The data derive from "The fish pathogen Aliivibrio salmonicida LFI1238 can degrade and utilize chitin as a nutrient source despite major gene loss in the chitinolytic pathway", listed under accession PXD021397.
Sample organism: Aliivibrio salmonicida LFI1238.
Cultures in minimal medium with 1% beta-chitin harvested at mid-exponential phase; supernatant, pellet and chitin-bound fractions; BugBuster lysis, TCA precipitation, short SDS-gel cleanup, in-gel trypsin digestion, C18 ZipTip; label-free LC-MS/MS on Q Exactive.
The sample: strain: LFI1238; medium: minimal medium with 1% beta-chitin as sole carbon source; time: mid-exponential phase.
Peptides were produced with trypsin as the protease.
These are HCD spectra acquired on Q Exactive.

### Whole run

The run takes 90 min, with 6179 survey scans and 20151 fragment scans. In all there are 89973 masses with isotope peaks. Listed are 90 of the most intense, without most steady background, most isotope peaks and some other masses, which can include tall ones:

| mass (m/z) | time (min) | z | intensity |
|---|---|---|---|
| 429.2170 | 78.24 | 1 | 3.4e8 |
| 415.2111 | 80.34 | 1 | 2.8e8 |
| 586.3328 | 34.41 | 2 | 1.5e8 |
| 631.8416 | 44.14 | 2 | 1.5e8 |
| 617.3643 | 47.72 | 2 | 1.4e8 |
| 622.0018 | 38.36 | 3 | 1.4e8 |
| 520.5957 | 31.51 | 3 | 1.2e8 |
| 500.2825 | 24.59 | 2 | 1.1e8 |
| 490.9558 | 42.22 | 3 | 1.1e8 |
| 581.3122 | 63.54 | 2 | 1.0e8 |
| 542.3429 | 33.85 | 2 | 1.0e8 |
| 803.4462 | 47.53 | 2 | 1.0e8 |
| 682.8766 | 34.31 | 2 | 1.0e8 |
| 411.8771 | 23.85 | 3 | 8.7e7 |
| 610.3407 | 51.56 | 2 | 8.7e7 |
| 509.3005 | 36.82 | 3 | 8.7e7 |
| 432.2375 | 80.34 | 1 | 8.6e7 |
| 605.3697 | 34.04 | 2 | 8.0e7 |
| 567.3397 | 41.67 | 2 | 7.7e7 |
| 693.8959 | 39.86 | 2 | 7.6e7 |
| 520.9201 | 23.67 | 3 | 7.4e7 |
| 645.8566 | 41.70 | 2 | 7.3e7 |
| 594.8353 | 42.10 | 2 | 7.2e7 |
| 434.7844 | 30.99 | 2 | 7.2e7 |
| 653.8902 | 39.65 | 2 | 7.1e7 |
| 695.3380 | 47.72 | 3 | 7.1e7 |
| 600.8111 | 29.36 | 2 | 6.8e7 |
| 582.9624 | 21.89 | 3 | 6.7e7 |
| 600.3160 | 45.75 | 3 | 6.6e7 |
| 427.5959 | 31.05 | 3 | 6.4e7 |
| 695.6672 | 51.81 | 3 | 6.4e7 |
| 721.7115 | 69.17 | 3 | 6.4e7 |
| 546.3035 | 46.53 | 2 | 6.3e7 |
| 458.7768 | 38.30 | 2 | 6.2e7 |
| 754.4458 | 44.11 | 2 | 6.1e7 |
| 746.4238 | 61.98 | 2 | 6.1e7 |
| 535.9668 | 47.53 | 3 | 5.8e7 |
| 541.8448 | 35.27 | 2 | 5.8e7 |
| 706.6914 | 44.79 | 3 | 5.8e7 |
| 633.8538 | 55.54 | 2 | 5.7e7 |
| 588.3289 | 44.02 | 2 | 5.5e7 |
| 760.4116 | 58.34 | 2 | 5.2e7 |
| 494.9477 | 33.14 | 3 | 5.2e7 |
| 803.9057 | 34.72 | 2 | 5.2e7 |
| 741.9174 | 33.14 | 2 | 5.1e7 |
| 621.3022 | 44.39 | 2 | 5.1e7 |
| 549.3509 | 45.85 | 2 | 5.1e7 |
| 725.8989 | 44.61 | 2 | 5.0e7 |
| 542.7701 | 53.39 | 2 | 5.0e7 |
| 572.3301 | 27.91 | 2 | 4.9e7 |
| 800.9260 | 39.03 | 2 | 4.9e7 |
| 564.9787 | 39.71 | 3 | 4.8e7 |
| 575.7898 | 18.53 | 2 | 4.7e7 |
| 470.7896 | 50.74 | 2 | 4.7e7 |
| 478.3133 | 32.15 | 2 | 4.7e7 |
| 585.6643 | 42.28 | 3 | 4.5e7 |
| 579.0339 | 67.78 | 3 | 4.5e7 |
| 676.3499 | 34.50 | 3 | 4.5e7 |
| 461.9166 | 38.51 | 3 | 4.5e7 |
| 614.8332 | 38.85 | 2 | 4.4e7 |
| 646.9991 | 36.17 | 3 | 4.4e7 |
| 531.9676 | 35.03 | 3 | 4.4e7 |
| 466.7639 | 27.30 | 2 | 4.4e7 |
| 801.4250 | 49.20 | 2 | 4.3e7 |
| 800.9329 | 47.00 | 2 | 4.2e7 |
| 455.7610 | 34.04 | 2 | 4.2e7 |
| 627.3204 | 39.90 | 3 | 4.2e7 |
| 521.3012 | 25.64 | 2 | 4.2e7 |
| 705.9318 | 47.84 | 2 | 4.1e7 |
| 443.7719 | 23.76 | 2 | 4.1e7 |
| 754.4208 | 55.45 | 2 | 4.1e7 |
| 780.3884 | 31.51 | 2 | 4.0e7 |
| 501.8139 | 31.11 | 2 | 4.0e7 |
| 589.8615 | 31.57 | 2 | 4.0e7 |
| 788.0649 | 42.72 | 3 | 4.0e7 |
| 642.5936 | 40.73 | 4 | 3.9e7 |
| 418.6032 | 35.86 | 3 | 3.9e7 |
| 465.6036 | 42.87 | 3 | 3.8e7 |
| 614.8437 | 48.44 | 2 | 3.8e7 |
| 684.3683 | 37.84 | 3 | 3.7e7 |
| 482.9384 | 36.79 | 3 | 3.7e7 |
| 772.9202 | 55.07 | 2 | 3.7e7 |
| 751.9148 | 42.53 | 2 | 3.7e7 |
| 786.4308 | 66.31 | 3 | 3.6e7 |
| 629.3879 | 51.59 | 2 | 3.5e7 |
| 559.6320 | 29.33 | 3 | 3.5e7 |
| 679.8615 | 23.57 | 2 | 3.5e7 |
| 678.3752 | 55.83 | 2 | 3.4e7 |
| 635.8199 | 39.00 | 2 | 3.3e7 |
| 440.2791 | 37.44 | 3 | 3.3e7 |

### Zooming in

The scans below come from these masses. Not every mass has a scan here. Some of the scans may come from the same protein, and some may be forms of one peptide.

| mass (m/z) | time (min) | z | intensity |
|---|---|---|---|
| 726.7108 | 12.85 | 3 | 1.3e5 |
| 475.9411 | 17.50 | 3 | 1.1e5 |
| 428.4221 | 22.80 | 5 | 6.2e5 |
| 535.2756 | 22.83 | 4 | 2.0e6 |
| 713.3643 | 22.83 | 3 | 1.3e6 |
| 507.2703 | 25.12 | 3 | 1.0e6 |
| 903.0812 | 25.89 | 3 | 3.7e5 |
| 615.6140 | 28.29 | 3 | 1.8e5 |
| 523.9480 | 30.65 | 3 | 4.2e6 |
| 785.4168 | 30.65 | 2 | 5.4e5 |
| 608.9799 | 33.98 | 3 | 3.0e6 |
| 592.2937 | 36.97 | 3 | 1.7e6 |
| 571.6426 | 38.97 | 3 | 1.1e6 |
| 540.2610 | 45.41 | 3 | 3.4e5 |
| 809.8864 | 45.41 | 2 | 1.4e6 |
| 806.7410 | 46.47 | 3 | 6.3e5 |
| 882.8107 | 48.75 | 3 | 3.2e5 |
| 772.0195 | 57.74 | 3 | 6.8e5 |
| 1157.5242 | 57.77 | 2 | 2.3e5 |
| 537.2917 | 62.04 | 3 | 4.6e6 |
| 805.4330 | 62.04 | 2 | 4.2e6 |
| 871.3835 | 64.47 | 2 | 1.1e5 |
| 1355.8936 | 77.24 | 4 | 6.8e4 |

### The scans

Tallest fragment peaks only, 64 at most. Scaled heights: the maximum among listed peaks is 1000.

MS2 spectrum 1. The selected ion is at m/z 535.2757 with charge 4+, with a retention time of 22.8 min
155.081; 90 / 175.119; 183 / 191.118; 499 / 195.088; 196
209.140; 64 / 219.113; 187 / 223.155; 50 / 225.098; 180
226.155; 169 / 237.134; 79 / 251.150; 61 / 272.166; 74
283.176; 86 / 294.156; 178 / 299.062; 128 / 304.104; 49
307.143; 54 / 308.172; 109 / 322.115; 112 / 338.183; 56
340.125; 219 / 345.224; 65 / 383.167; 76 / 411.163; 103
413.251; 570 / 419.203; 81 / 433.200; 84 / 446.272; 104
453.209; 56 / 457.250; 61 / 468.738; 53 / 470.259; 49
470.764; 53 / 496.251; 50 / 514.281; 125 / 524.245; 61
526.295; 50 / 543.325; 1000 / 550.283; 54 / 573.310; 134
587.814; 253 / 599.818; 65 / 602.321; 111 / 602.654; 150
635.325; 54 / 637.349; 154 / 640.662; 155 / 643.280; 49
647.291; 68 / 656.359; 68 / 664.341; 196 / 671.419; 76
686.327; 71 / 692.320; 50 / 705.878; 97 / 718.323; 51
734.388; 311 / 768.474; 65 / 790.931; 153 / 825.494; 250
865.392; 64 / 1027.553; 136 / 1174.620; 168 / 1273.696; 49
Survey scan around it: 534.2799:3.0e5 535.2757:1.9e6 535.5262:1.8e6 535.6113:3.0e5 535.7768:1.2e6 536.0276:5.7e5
Rank 1: FADSHLGHVFSDGPKPTGLR [high, 99%]
Source protein: Multifunctional fusion protein (msrA, B6EQ87)
What each peak is: int GP 155.081; y1 175.119; a2 191.118; int GH 195.088; int HV-CO 209.140; b2 219.113; int HL-CO 223.155; int SH 225.098; int PK 226.155; int HV 237.134; int HL 251.150; y5++ 272.166; int GPK 283.176; int GHV 294.156; int HLG 308.172; int DSH-H2O 322.115; int SHL 338.183; int DSH 340.125; y3 345.224; int ADSH 411.163; y8++ 413.251; b8++ 433.200; y4 446.272; int DSHL 453.209; y9++ 470.764; y10++ 514.281; y5-NH3 526.295; y5 543.325; y16+++ 573.310; y11++ 587.814; y17+++ 602.321; y17+++ 13C 602.654; y12++ 637.349; y18+++ 640.662; y19+++ 664.341; y6 671.419; y13++ 705.878; y14++ 734.388; y7 768.474; y15++ 790.931; y8 825.494; b8 865.392; y10 1027.553; y11 1174.620; y12 1273.696

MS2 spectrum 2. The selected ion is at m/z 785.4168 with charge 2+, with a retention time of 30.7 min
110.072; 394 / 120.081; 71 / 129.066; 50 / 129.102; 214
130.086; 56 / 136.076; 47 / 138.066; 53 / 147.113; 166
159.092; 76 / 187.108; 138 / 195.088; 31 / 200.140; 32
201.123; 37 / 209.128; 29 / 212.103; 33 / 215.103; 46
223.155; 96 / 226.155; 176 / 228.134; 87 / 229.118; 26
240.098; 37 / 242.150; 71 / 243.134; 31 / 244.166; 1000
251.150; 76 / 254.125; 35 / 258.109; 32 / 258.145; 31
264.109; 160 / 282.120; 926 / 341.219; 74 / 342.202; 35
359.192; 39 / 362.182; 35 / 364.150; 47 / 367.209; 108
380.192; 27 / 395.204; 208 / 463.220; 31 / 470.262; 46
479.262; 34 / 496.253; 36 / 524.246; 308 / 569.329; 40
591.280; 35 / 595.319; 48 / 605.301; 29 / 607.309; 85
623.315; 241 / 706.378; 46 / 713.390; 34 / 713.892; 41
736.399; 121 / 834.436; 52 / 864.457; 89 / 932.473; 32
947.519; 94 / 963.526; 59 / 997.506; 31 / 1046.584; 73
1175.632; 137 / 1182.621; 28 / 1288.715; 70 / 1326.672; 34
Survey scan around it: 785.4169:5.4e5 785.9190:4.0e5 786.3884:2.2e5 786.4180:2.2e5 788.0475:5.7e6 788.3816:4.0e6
Rank 1: SGHIEVIQVTFDPK [high, 99%]
Source protein: Multifunctional fusion protein (msrA, B6EQ87)
What each peak is: imm. H 110.072; imm. F 120.081; y1-H2O 129.102; y1-NH3 130.086; y1 147.113; int GH 195.088; int QV-CO 200.140; int VT 201.123; int HI-CO 223.155; y2-H2O 226.155; int QV 228.134; int EV 229.118; int IQ 242.150; int IE 243.134; y2 244.166; int HI 251.150; a3 254.125; b3-H2O 264.109; b3 282.120; int VIQ 341.219; int IEV 342.202; y3 359.192; int HIE-H2O 362.182; int TFD 364.150; a4 367.209; int HIE 380.192; b4 395.204; int VTFD 463.220; int EVIQ 470.262; int HIEV 479.262; a5 496.253; b5 524.246; a6 595.319; b6-H2O 605.301; y5 607.309; b6 623.315; y6 706.378; y12++ 713.390; y12++ 13C 713.892; b7 736.399; y7 834.436; b8 864.457; y8 947.519; b9 963.526; y9 1046.584; y10 1175.632; y11 1288.715; b12 1326.672

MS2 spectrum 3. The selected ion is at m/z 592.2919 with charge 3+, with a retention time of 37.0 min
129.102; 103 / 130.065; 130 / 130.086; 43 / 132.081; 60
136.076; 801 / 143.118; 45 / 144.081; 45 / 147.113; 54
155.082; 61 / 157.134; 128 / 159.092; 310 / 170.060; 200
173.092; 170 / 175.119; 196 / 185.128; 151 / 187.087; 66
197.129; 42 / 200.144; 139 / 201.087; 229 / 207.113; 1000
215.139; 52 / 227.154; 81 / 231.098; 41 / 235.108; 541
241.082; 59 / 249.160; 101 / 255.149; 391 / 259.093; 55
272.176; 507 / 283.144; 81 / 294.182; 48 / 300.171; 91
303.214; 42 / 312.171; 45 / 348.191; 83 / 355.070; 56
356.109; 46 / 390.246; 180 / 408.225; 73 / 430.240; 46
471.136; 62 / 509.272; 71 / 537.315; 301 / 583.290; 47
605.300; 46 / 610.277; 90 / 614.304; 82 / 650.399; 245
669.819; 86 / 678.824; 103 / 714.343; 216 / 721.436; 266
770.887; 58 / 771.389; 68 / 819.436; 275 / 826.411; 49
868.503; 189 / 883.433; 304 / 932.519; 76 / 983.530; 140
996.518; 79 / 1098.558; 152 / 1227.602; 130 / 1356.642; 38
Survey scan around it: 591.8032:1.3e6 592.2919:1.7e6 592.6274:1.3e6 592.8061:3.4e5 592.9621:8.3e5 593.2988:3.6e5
Rank 1: AYIAEEDDFALFSKR [high, 99%]
Source protein: Multifunctional fusion protein (msrA, B6EQ87)
What each peak is: imm. Y 136.076; int IA-CO 157.134; int AE-CO 173.092; y1 175.119; int IA 185.128; int AE 201.087; a2 207.113; int EE-CO 231.098; b2 235.108; int EE-H2O 241.082; int EE 259.093; y2 303.214; b3 348.191; y3 390.246; y4 537.315; y10-H2O++ 605.300; y10++ 614.304; y5 650.399; y11-H2O++ 669.819; y11++ 678.824; y12++ 714.343; y6 721.436; y13++ 770.887; y13++ 13C 771.389; y7 868.503; y8 983.530; y9 1098.558; y10 1227.602; y11 1356.642
Another precursor seems to contribute: WLGGM[Oxidation]LTNFK, charge 2, m/z 591.80; its peaks: y1 147.113; y2 294.182; b2 300.171; y3 408.225; y4 509.272; y7 826.411; y8 883.433; y9 996.518

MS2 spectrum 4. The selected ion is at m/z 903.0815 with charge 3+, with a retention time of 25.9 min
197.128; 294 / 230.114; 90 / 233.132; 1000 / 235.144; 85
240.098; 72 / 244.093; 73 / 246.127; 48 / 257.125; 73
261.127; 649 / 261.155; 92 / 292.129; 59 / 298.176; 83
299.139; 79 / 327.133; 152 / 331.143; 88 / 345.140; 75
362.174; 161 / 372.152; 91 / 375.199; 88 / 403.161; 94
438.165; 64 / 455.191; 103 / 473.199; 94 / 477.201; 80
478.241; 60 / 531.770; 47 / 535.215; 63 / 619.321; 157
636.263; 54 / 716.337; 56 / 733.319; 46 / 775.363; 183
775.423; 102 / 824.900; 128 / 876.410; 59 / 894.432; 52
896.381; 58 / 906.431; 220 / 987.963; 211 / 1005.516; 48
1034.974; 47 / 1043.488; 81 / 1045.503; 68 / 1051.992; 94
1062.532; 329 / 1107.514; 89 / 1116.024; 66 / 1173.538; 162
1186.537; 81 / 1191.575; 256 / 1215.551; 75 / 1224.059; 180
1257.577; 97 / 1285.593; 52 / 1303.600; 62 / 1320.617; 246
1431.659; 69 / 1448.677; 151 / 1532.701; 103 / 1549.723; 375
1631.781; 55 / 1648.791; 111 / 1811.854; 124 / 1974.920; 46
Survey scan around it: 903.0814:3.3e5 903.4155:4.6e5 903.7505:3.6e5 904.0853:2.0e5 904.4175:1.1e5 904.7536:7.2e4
Rank 1: M[Oxidation]LTDQQYYVTQEEGTERPFNNK [high, 99%]
Source protein: Multifunctional fusion protein (msrA, B6EQ87)
What each peak is: b2-CH4SO 197.128; int TQ 230.114; a2 233.132; int DQ 244.093; int QQ 257.125; b2 261.127; y2 261.155; int QY 292.129; b3-CH4SO 298.176; int YY-CO 299.139; int YY 327.133; int TDQ 345.140; b3 362.174; int DQQ 372.152; y3 375.199; int QYY 455.191; int TDQQ 473.199; b4 477.201; y9++ 531.770; int DQQY 535.215; y5 619.321; b6 733.319; y13++ 775.363; y6 775.423; y14++ 824.900; b7 896.381; y15++ 906.431; y16++ 987.963; y8 1005.516; y17-NH3++ 1043.488; y9-NH3 1045.503; y17++ 1051.992; y9 1062.532; y18-NH3++ 1107.514; y18++ 1116.024; y19++ 1173.538; y10 1191.575; y11-NH3 1303.600; y11 1320.617; y12-NH3 1431.659; y12 1448.677; y13-NH3 1532.701; y13 1549.723; y14 1648.791; y15 1811.854; y16 1974.920

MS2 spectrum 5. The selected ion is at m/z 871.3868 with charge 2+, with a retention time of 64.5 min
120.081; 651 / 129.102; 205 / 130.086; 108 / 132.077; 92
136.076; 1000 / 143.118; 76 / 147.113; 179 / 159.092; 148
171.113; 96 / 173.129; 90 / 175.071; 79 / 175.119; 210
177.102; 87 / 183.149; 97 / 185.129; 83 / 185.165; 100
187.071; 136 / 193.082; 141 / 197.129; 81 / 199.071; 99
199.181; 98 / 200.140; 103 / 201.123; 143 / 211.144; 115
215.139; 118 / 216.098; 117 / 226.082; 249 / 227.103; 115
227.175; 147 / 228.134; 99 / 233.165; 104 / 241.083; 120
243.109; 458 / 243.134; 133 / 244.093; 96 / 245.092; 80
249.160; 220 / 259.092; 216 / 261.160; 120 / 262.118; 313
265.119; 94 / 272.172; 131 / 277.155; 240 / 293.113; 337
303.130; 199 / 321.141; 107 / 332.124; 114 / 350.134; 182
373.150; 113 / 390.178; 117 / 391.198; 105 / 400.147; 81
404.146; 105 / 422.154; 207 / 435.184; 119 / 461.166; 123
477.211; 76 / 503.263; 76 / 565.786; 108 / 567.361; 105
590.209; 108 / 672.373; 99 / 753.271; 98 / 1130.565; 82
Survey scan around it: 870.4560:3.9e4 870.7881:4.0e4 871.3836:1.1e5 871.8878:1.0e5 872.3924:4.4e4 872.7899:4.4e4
Rank 1: EGYEEYLYLFNQSS [fairly high, 90%]
Source protein: Multifunctional fusion protein (msrA, B6EQ87)
What each peak is: imm. F 120.081; imm. Y 136.076; y2-H2O 175.071; b2 187.071; y2 193.082; y3-H2O 303.130; y3 321.141; b3-H2O 332.124; b3 350.134; int FNQ 390.178; int YEE-H2O 404.146; int YEE 422.154; y4 435.184; b4-H2O 461.166; int FNQS 477.211; int LFNQ 503.263; b5-H2O 590.209; b6-H2O 753.271

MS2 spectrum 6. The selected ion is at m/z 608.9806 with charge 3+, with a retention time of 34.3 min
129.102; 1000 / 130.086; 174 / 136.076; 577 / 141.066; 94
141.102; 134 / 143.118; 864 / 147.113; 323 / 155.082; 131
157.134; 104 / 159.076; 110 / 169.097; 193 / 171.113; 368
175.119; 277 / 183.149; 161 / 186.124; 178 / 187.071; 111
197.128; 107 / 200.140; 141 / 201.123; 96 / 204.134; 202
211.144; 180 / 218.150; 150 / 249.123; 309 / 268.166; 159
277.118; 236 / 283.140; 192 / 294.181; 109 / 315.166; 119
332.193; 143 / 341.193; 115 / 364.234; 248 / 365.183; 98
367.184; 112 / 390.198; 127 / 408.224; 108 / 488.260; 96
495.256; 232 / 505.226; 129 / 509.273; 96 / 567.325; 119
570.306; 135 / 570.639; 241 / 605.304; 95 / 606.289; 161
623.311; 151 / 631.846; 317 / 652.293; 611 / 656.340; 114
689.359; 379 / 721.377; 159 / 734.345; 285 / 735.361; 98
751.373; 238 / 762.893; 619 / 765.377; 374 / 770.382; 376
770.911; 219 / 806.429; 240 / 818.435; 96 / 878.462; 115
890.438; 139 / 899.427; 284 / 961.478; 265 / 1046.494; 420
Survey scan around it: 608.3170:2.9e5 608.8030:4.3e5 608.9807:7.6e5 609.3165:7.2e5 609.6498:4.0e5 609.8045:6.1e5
Rank 1: LLHFTYDALQQYNAK [high, 99%]
Source protein: Glucosyl transferase (waaE, B6EPF5)
What each peak is: y1-H2O 129.102; y1-NH3 130.086; imm. Y 136.076; y1 147.113; y2-H2O 200.140; y2-NH3 201.123; y2 218.150; y3-NH3 315.166; y3 332.193; b3 364.234; y4 495.256; y5-NH3 606.289; y5 623.311; y6-NH3 734.345; y6 751.373; b7 890.438; b8 961.478
Another precursor seems to contribute: AVFENFNTFK, charge 2, m/z 608.80; its peaks: b2 171.113; y2 294.181; y4 509.273; y5 656.340; y6 770.382; y7 899.427; y8 1046.494

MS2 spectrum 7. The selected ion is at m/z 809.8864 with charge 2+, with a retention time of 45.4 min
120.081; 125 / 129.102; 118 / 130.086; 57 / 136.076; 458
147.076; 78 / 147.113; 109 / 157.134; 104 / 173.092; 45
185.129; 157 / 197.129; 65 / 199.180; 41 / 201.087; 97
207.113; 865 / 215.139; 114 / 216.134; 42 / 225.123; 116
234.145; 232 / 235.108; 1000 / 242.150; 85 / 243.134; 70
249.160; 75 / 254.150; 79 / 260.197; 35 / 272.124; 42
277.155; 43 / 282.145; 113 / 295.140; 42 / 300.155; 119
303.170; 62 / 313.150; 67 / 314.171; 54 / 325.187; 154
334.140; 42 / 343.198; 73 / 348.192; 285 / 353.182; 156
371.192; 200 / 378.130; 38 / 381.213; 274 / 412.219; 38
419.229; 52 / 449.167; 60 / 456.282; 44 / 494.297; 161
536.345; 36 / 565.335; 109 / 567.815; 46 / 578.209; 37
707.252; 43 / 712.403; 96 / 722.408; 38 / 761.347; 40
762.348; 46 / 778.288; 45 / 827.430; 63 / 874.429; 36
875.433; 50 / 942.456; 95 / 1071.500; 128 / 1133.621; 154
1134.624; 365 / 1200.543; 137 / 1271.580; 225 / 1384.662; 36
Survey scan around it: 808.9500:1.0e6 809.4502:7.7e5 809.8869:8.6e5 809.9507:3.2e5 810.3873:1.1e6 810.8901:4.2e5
Relative to scan 3, this peptide measures about 156.10 Da lighter. The peaks in common include scan 3's b2 and b3. Shifted by that mass: scan 3's y2 to 147.113 (y1 here), y3 to 234.145 (y2 here), y4 to 381.213 (y3 here), y5 to 494.297 (y4 here), y6 to 565.335 (y5 here).
Rank 1: AYIAEEDDFALFSK [high, 99%]
Source protein: Multifunctional fusion protein (msrA, B6EQ87)
What each peak is: imm. F 120.081; y1-H2O 129.102; y1-NH3 130.086; imm. Y 136.076; y1 147.113; int IA-CO 157.134; int AE-CO 173.092; int IA 185.129; int AE 201.087; a2 207.113; y2-H2O 216.134; y2 234.145; b2 235.108; int YI-CO 249.160; int YI 277.155; int IAE 314.171; int DFA 334.140; b3 348.192; int DDF 378.130; y3 381.213; b4 419.229; int DDFA 449.167; y4 494.297; y5 565.335; y6 712.403; y7 827.430; y8 942.456; y9 1071.500; y10 1200.543; y11 1271.580; y12 1384.662
Another precursor seems to contribute: ELGAIPSQVGEYIIK, charge 2, m/z 808.95; its peaks: b2 243.134; y2 260.197; b3 300.155; b4 371.192; y4 536.345; y6 722.408; y10 1133.621

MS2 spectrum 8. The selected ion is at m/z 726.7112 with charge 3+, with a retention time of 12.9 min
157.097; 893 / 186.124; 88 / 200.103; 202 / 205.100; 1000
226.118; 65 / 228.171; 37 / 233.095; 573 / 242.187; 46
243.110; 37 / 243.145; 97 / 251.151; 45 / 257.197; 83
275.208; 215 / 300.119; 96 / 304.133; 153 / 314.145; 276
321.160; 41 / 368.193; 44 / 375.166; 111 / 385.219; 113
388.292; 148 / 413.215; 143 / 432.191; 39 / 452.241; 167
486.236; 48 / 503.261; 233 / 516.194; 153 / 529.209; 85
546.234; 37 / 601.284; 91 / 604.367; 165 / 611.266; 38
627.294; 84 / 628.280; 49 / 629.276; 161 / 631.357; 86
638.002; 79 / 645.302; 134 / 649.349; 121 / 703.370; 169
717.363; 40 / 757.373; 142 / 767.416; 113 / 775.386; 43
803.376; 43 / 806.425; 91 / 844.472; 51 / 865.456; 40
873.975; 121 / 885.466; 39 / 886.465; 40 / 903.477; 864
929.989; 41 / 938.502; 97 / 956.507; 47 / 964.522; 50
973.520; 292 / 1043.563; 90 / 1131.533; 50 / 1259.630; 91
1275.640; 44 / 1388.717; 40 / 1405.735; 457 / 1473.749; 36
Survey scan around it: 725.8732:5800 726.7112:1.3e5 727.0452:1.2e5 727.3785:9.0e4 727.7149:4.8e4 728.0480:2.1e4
Rank 1: TMAQNVKPYNKPSDSEIKK [high, 99%]
Source protein: Multifunctional fusion protein (msrA, B6EQ87)
What each peak is: int AQ 200.103; a2 205.100; int VK 228.171; b2 233.095; int IK 242.187; int QN 243.110; int NK 243.145; y2-H2O 257.197; y2 275.208; int PSD 300.119; b3 304.133; int AQN 314.145; int PYN 375.166; y3 388.292; int AQNV 413.215; b4 432.191; y8++ 452.241; int KPYN 503.261; int PSDSE 516.194; b5-NH3 529.209; b5 546.234; y5 604.367; b6-H2O 627.294; b6-NH3 628.280; int PSDSEI 629.276; b6 645.302; y17+++ 649.349; y12++ 703.370; y13++ 767.416; y7 806.425; y15-NH3++ 865.456; y15++ 873.975; y8-H2O 885.466; y8-H2O 13C 886.465; y8 903.477; y17-H2O++ 964.522; y17++ 973.520; b11 1275.640; y12-NH3 1388.717; y12 1405.735

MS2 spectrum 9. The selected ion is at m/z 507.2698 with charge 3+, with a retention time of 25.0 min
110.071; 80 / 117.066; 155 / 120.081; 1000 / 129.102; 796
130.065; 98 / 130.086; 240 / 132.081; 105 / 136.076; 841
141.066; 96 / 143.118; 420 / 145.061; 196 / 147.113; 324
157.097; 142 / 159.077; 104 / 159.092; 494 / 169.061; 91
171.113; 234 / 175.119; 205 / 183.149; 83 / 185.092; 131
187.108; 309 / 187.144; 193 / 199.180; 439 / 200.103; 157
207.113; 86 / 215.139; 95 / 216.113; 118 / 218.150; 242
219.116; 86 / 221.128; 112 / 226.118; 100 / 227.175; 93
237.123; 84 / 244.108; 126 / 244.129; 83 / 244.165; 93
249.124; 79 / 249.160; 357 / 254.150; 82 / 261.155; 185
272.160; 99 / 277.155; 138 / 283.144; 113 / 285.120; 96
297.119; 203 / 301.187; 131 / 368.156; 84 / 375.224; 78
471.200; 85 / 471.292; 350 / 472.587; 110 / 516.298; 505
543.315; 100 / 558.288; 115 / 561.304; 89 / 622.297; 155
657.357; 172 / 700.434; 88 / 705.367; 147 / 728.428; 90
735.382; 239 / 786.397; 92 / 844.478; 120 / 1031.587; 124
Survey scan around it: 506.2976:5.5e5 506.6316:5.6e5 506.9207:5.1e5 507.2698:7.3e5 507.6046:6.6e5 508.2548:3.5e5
Rank 1: SGTGWPSFTKPINK [fairly high, 90%]
Source protein: Multifunctional fusion protein (msrA, B6EQ87)
What each peak is: a2 117.066; imm. F 120.081; y1-H2O 129.102; y1-NH3 130.086; b2 145.061; y1 147.113; imm. W 159.092; y2-NH3 244.129; y2 261.155; b4-H2O 285.120; b5-H2O 471.200; y4 471.292; y9++ 516.298; int PSFTK 561.304; y6 700.434; y9 1031.587

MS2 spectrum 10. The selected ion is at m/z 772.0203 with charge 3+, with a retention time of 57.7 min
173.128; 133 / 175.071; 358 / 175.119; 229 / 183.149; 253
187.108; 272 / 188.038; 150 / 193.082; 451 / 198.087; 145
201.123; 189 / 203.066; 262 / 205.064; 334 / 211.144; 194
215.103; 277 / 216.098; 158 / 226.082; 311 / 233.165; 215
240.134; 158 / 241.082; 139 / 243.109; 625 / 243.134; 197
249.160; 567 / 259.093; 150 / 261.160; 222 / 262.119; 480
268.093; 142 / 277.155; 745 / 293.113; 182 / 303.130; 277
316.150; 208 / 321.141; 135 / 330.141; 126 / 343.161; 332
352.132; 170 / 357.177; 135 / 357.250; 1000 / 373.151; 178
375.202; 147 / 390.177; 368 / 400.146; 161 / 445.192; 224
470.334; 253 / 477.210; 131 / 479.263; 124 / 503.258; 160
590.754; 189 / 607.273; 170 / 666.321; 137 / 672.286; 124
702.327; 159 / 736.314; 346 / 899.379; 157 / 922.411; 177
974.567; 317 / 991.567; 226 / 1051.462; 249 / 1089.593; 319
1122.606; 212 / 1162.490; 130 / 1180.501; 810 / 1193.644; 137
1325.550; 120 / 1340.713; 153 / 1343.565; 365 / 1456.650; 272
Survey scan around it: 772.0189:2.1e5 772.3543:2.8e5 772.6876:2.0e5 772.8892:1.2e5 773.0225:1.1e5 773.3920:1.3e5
Compared with scan 5, this peptide measures about 572.28 Da heavier. The peaks in common include scan 5's y2 and y3. Moved by the same mass: scan 5's b3 to 922.411 (b8 here).
Rank 1: SDLEKEGYEEYLYLFNQSS [high, 99%]
Source protein: Multifunctional fusion protein (msrA, B6EQ87)
What each peak is: a2 175.071; y2 193.082; b2 203.066; y3-H2O 303.130; b3 316.150; y3 321.141; int NQS 330.141; int LFN 375.202; int FNQ 390.177; b4 445.192; int FNQS 477.210; int LFNQ 503.258; b10++ 590.754; b11++ 672.286; b6 702.327; b8 922.411; b9 1051.462; b10-H2O 1162.490; b10 1180.501; b11-H2O 1325.550; b11 1343.565; b12 1456.650
Another precursor seems to contribute: GM[Oxidation]FAMMNYLLPLK, charge 2, m/z 772.89; its peaks: b2 205.064; b3 352.132; y3 357.250; y4 470.334; y8 991.567; y9 1122.606; y10 1193.644; y11 1340.713

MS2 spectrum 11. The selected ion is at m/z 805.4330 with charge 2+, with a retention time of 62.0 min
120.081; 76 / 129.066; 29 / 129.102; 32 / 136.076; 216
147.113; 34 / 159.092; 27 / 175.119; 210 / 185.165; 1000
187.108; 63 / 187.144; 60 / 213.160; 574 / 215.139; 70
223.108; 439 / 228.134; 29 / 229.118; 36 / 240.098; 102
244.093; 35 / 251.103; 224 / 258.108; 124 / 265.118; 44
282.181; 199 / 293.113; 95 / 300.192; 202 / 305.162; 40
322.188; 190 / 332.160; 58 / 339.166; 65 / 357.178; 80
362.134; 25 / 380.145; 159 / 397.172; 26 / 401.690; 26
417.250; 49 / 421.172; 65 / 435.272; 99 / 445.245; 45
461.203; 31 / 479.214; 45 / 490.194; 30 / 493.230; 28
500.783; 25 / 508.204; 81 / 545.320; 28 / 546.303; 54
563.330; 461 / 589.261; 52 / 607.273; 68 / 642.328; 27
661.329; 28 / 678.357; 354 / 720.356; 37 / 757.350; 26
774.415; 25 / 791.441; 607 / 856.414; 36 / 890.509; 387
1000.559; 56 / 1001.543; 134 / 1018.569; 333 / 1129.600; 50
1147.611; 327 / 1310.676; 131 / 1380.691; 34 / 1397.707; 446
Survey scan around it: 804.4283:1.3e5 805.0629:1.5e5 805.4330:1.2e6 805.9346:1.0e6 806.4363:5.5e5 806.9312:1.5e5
Rank 1: IVSYEQVLDQLFR [high, 99%]
Source protein: Multifunctional fusion protein (msrA, B6EQ87)
What each peak is: imm. F 120.081; imm. Y 136.076; y1 175.119; a2 185.165; int VS 187.108; b2 213.160; int SY-CO 223.108; int QV 228.134; int LD 229.118; int EQ-H2O 240.098; int DQ 244.093; int SY 251.103; int EQ 258.108; int YE-CO 265.118; b3-H2O 282.181; int YE 293.113; b3 300.192; y2-NH3 305.162; y2 322.188; int EQV-H2O 339.166; int EQV 357.178; int SYE-H2O 362.134; int SYE 380.145; int YEQ 421.172; y3 435.272; b4-H2O 445.245; int VSYE 479.214; y8-H2O++ 500.783; int SYEQ 508.204; y4-H2O 545.320; y4-NH3 546.303; y4 563.330; y5-NH3 661.329; y5 678.357; b6 720.356; y6-NH3 774.415; y6 791.441; y7 890.509; y8-H2O 1000.559; y8-NH3 1001.543; y8 1018.569; y9-H2O 1129.600; y9 1147.611; y10 1310.676; y11-NH3 1380.691; y11 1397.707

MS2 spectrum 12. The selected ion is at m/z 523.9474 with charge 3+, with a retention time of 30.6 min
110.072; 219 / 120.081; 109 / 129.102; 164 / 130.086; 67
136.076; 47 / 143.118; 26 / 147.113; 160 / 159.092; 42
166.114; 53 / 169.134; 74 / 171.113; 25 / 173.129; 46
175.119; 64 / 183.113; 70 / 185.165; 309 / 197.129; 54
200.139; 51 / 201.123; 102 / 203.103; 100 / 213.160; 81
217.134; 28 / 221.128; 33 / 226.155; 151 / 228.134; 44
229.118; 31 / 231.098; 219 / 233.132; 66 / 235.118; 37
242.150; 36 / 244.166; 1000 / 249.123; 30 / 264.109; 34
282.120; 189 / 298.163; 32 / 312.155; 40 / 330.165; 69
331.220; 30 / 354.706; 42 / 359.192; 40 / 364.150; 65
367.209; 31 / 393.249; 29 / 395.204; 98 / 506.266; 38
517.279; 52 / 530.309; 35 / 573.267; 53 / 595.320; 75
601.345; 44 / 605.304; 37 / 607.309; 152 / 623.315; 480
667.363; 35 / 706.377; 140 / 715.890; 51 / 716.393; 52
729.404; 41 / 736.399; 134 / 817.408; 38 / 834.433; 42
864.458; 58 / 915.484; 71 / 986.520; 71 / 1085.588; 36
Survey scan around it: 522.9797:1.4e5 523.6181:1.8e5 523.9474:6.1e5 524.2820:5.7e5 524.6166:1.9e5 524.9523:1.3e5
The same neutral mass as scan 2, in a different charge state and at about the same time. Recurring here: scan 2's b7, b8, y1, y2, y3, y5, y6 and y7.
Rank 1: SGHIEVIQVTFDPK [high, 99%]
Source protein: Multifunctional fusion protein (msrA, B6EQ87)
What each peak is: imm. H 110.072; imm. F 120.081; y1-H2O 129.102; y1-NH3 130.086; y1 147.113; int VT-CO 173.129; int VT-H2O 183.113; int VI-CO 185.165; int QV-CO 200.139; int VT 201.123; int VI 213.160; int TF-CO 221.128; y2-H2O 226.155; int QV 228.134; int EV 229.118; int IQ 242.150; y2 244.166; int TF 249.123; b3-H2O 264.109; b3 282.120; y3 359.192; int TFD 364.150; a4 367.209; b4 395.204; y4 506.266; a6 595.320; b6-H2O 605.304; y5 607.309; b6 623.315; y6 706.377; b7 736.399; y7-NH3 817.408; y7 834.433; b8 864.458

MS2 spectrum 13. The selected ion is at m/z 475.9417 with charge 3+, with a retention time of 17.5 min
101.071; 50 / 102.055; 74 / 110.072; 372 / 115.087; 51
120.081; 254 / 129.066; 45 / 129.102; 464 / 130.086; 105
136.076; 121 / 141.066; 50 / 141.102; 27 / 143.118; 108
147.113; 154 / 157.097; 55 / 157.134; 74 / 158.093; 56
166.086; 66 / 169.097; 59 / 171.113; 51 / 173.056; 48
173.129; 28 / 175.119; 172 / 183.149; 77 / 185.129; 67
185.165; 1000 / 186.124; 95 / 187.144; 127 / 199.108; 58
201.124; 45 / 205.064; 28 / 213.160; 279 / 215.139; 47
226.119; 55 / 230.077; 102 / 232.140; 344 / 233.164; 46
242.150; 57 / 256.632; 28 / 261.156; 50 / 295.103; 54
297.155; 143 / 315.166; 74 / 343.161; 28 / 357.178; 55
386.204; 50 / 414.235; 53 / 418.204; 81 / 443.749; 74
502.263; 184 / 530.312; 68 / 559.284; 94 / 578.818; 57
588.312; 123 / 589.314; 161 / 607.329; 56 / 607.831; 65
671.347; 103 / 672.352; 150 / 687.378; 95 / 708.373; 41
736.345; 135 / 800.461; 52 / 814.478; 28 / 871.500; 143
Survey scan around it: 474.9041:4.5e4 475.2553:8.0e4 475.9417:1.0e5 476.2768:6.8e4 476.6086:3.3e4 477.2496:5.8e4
Rank 1: QATKILSELHASK [low, 55%]; else something else [low, 45%]
Source protein: Antitoxin (VSAL_II0542, B6ERG3), if the peptide is right
What each peak is: a1 101.071; imm. E 102.055; imm. H 110.072; y1-H2O 129.102; y1-NH3 130.086; y1 147.113; y7++ 386.204; b8 871.500

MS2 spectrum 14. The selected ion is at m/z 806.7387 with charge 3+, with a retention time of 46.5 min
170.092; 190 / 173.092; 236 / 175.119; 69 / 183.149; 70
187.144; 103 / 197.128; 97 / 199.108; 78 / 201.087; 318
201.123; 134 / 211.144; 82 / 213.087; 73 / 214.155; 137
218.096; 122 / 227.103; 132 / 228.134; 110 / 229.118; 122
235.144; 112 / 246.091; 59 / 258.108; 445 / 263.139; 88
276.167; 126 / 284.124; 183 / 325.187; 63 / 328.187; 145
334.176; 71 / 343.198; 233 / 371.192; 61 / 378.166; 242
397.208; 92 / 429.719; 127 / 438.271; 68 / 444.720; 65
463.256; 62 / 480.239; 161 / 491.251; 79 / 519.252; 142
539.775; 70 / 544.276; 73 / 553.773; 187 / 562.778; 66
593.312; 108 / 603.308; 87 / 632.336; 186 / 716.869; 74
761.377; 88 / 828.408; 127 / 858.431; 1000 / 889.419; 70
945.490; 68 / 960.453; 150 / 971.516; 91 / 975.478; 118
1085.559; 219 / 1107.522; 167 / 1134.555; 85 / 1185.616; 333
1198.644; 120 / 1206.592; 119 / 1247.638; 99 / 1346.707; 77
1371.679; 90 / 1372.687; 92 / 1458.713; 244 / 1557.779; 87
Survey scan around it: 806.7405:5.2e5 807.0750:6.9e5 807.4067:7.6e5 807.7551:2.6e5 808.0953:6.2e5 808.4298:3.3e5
Rank 1: AEGIYVDIVSGEPLFSSTDKYK [fairly high, 90%]
Source protein: Multifunctional fusion protein (msrA, B6EQ87)
What each peak is: a2 173.092; b2 201.087; b3 258.108; int GEP 284.124; int VDI 328.187; int GIY 334.176; a4 343.198; b4 371.192; int YVD 378.166; int GEPL 397.208; y3 438.271; int IYVD 491.251; y10++ 593.312; y7 828.408; y8 975.478; y10 1185.616; y12 1371.679; y12 13C 1372.687; y13 1458.713; y14 1557.779

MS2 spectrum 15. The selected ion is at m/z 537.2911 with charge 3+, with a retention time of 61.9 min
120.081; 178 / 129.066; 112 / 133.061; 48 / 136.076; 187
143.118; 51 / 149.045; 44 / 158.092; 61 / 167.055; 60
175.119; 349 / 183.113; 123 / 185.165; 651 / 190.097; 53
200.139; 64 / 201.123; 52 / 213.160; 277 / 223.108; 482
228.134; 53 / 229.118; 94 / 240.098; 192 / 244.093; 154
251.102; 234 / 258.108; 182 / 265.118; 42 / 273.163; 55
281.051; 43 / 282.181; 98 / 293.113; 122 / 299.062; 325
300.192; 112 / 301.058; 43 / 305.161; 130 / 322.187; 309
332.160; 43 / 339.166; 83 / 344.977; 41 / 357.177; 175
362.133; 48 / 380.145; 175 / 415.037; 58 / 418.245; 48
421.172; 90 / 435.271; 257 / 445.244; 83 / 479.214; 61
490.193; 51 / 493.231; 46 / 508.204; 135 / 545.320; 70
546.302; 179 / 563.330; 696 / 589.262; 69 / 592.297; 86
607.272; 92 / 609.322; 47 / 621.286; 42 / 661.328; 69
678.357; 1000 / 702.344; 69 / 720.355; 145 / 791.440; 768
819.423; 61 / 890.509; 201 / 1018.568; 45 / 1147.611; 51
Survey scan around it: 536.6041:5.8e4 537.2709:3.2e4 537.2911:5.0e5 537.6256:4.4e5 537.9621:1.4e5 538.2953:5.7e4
Same neutral mass as scan 11, at another charge and at about the same time. Shared peaks include scan 11's y2, y3, y4, y5, y6, y7, y8 and y9.
Rank 1: IVSYEQVLDQLFR [high, 99%]
Source protein: Multifunctional fusion protein (msrA, B6EQ87)
What each peak is: imm. F 120.081; imm. Y 136.076; y1-NH3 158.092; y1 175.119; a2 185.165; int QV-CO 200.139; int LD-CO 201.123; b2 213.160; int SY-CO 223.108; int QV 228.134; int LD 229.118; int EQ-H2O 240.098; int DQ 244.093; int SY 251.102; int EQ 258.108; int YE-CO 265.118; b3-H2O 282.181; int YE 293.113; b3 300.192; y2-NH3 305.161; y2 322.187; int EQV-H2O 339.166; int EQV 357.177; int SYE-H2O 362.133; int SYE 380.145; y3-NH3 418.245; int YEQ 421.172; y3 435.271; b4-H2O 445.244; int VSYE 479.214; int SYEQ 508.204; y4-H2O 545.320; y4-NH3 546.302; y4 563.330; b5 592.297; y5-NH3 661.328; y5 678.357; b6-H2O 702.344; b6 720.355; y6 791.440; b7 819.423; y7 890.509; y8 1018.568; y9 1147.611

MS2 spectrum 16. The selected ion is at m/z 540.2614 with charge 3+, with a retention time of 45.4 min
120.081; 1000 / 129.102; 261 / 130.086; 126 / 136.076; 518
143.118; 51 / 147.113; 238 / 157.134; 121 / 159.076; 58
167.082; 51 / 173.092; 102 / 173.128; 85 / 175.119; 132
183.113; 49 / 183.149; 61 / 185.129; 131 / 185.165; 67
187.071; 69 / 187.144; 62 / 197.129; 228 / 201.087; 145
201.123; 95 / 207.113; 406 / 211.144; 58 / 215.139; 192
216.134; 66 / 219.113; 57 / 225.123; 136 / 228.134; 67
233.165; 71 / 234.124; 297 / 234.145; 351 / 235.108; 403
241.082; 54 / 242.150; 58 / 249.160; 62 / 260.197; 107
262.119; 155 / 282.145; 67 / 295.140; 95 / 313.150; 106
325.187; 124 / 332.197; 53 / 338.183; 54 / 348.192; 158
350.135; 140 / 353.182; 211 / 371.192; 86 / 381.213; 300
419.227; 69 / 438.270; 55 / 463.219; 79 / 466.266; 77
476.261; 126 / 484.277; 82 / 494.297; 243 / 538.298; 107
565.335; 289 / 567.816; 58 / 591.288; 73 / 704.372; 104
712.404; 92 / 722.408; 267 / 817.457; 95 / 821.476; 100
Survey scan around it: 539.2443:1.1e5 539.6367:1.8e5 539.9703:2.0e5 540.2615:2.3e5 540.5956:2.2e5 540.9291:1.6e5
The same neutral mass as scan 7, in a different charge state and at about the same time. Recurring here: that scan's b3, b4, y1, y2, y3, y4, y5 and y6.
Rank 1: AYIAEEDDFALFSK [high, 99%]
Source protein: Multifunctional fusion protein (msrA, B6EQ87)
What each peak is: imm. F 120.081; y1-H2O 129.102; y1-NH3 130.086; imm. Y 136.076; y1 147.113; int IA-CO 157.134; int AE-CO 173.092; int IA 185.129; int AE 201.087; a2 207.113; y2-H2O 216.134; int FA 219.113; y2 234.145; b2 235.108; int FAL 332.197; b3 348.192; y3 381.213; b4 419.227; y8-NH3++ 463.219; y4 494.297; y5 565.335; y6 712.404

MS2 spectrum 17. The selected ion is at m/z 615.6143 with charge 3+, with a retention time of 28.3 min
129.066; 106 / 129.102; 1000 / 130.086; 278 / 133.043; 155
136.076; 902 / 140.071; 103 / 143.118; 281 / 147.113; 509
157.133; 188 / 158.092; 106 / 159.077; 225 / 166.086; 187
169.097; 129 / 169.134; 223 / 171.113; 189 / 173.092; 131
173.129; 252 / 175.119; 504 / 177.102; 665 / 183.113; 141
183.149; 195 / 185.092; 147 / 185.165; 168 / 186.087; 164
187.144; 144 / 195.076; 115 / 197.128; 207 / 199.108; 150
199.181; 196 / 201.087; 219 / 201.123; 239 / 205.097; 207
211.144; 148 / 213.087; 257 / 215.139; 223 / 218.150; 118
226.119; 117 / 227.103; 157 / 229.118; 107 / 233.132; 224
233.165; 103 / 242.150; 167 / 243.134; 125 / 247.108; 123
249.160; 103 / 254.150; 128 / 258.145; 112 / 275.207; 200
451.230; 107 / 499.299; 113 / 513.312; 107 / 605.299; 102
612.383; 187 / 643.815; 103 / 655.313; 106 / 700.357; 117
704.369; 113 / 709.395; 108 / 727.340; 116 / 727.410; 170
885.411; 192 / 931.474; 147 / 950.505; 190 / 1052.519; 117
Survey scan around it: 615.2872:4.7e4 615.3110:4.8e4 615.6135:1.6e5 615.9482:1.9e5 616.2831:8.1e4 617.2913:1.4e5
Rank 1: no confident match

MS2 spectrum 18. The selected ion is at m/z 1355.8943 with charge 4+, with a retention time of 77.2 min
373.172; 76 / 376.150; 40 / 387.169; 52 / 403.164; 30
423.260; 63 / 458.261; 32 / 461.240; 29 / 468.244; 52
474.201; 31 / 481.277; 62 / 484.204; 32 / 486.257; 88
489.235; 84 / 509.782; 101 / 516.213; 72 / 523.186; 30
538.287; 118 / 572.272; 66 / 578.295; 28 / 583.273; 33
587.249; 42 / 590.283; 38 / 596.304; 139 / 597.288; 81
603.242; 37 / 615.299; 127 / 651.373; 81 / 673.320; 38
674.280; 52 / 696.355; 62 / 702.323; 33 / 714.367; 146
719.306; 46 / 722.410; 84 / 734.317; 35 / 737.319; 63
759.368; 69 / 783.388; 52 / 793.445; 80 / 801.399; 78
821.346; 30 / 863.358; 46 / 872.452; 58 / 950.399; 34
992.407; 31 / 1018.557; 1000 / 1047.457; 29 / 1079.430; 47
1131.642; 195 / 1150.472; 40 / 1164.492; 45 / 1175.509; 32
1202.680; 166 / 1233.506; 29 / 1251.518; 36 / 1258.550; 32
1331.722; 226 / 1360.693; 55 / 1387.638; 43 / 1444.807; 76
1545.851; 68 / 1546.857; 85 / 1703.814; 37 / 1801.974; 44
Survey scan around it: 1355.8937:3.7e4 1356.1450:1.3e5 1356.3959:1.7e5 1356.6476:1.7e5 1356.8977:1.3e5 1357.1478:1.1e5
Rank 1: no reliable match

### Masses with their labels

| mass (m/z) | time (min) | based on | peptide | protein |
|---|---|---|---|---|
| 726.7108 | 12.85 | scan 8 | TMAQNVKPYNKPSDSEIKK | msrA |
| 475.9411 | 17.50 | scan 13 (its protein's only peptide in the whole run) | QATKILSELHASK (uncertain) | Antitoxin (B6ERG3), if the peptide is right (rests on one peptide) |
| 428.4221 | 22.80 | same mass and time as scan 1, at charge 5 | FADSHLGHVFSDGPKPTGLR | msrA |
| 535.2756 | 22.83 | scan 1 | FADSHLGHVFSDGPKPTGLR | msrA |
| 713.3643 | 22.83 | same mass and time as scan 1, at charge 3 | FADSHLGHVFSDGPKPTGLR | msrA |
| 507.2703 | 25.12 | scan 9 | SGTGWPSFTKPINK | msrA |
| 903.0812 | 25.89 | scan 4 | M[Oxidation]LTDQQYYVTQEEGTERPFNNK | msrA |
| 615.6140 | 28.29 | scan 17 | unknown | - |
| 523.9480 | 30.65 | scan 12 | SGHIEVIQVTFDPK | msrA |
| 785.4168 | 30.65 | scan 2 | SGHIEVIQVTFDPK | msrA |
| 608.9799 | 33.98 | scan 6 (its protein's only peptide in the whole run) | LLHFTYDALQQYNAK | waaE (rests on one peptide) |
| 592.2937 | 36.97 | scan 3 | AYIAEEDDFALFSKR | msrA |
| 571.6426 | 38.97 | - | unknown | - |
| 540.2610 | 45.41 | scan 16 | AYIAEEDDFALFSK | msrA |
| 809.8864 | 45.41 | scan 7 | AYIAEEDDFALFSK | msrA |
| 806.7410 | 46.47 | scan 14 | AEGIYVDIVSGEPLFSSTDKYK | msrA |
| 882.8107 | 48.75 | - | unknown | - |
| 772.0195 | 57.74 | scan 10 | SDLEKEGYEEYLYLFNQSS | msrA |
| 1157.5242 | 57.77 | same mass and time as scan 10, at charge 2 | SDLEKEGYEEYLYLFNQSS | msrA |
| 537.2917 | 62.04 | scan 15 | IVSYEQVLDQLFR | msrA |
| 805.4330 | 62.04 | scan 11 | IVSYEQVLDQLFR | msrA |
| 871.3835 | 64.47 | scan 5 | EGYEEYLYLFNQSS | msrA |
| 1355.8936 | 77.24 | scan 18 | unknown | - |

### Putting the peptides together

- Scans 1, 2, 3, 4, 5, 7, 8, 9, 10, 11, 12, 14, 15 and 16: 11 peptides of Multifunctional fusion protein (msrA, B6EQ87). These scans cover residues 87-113, 227-267, 273-323, 330-349 and 363-381 of its 381 residues.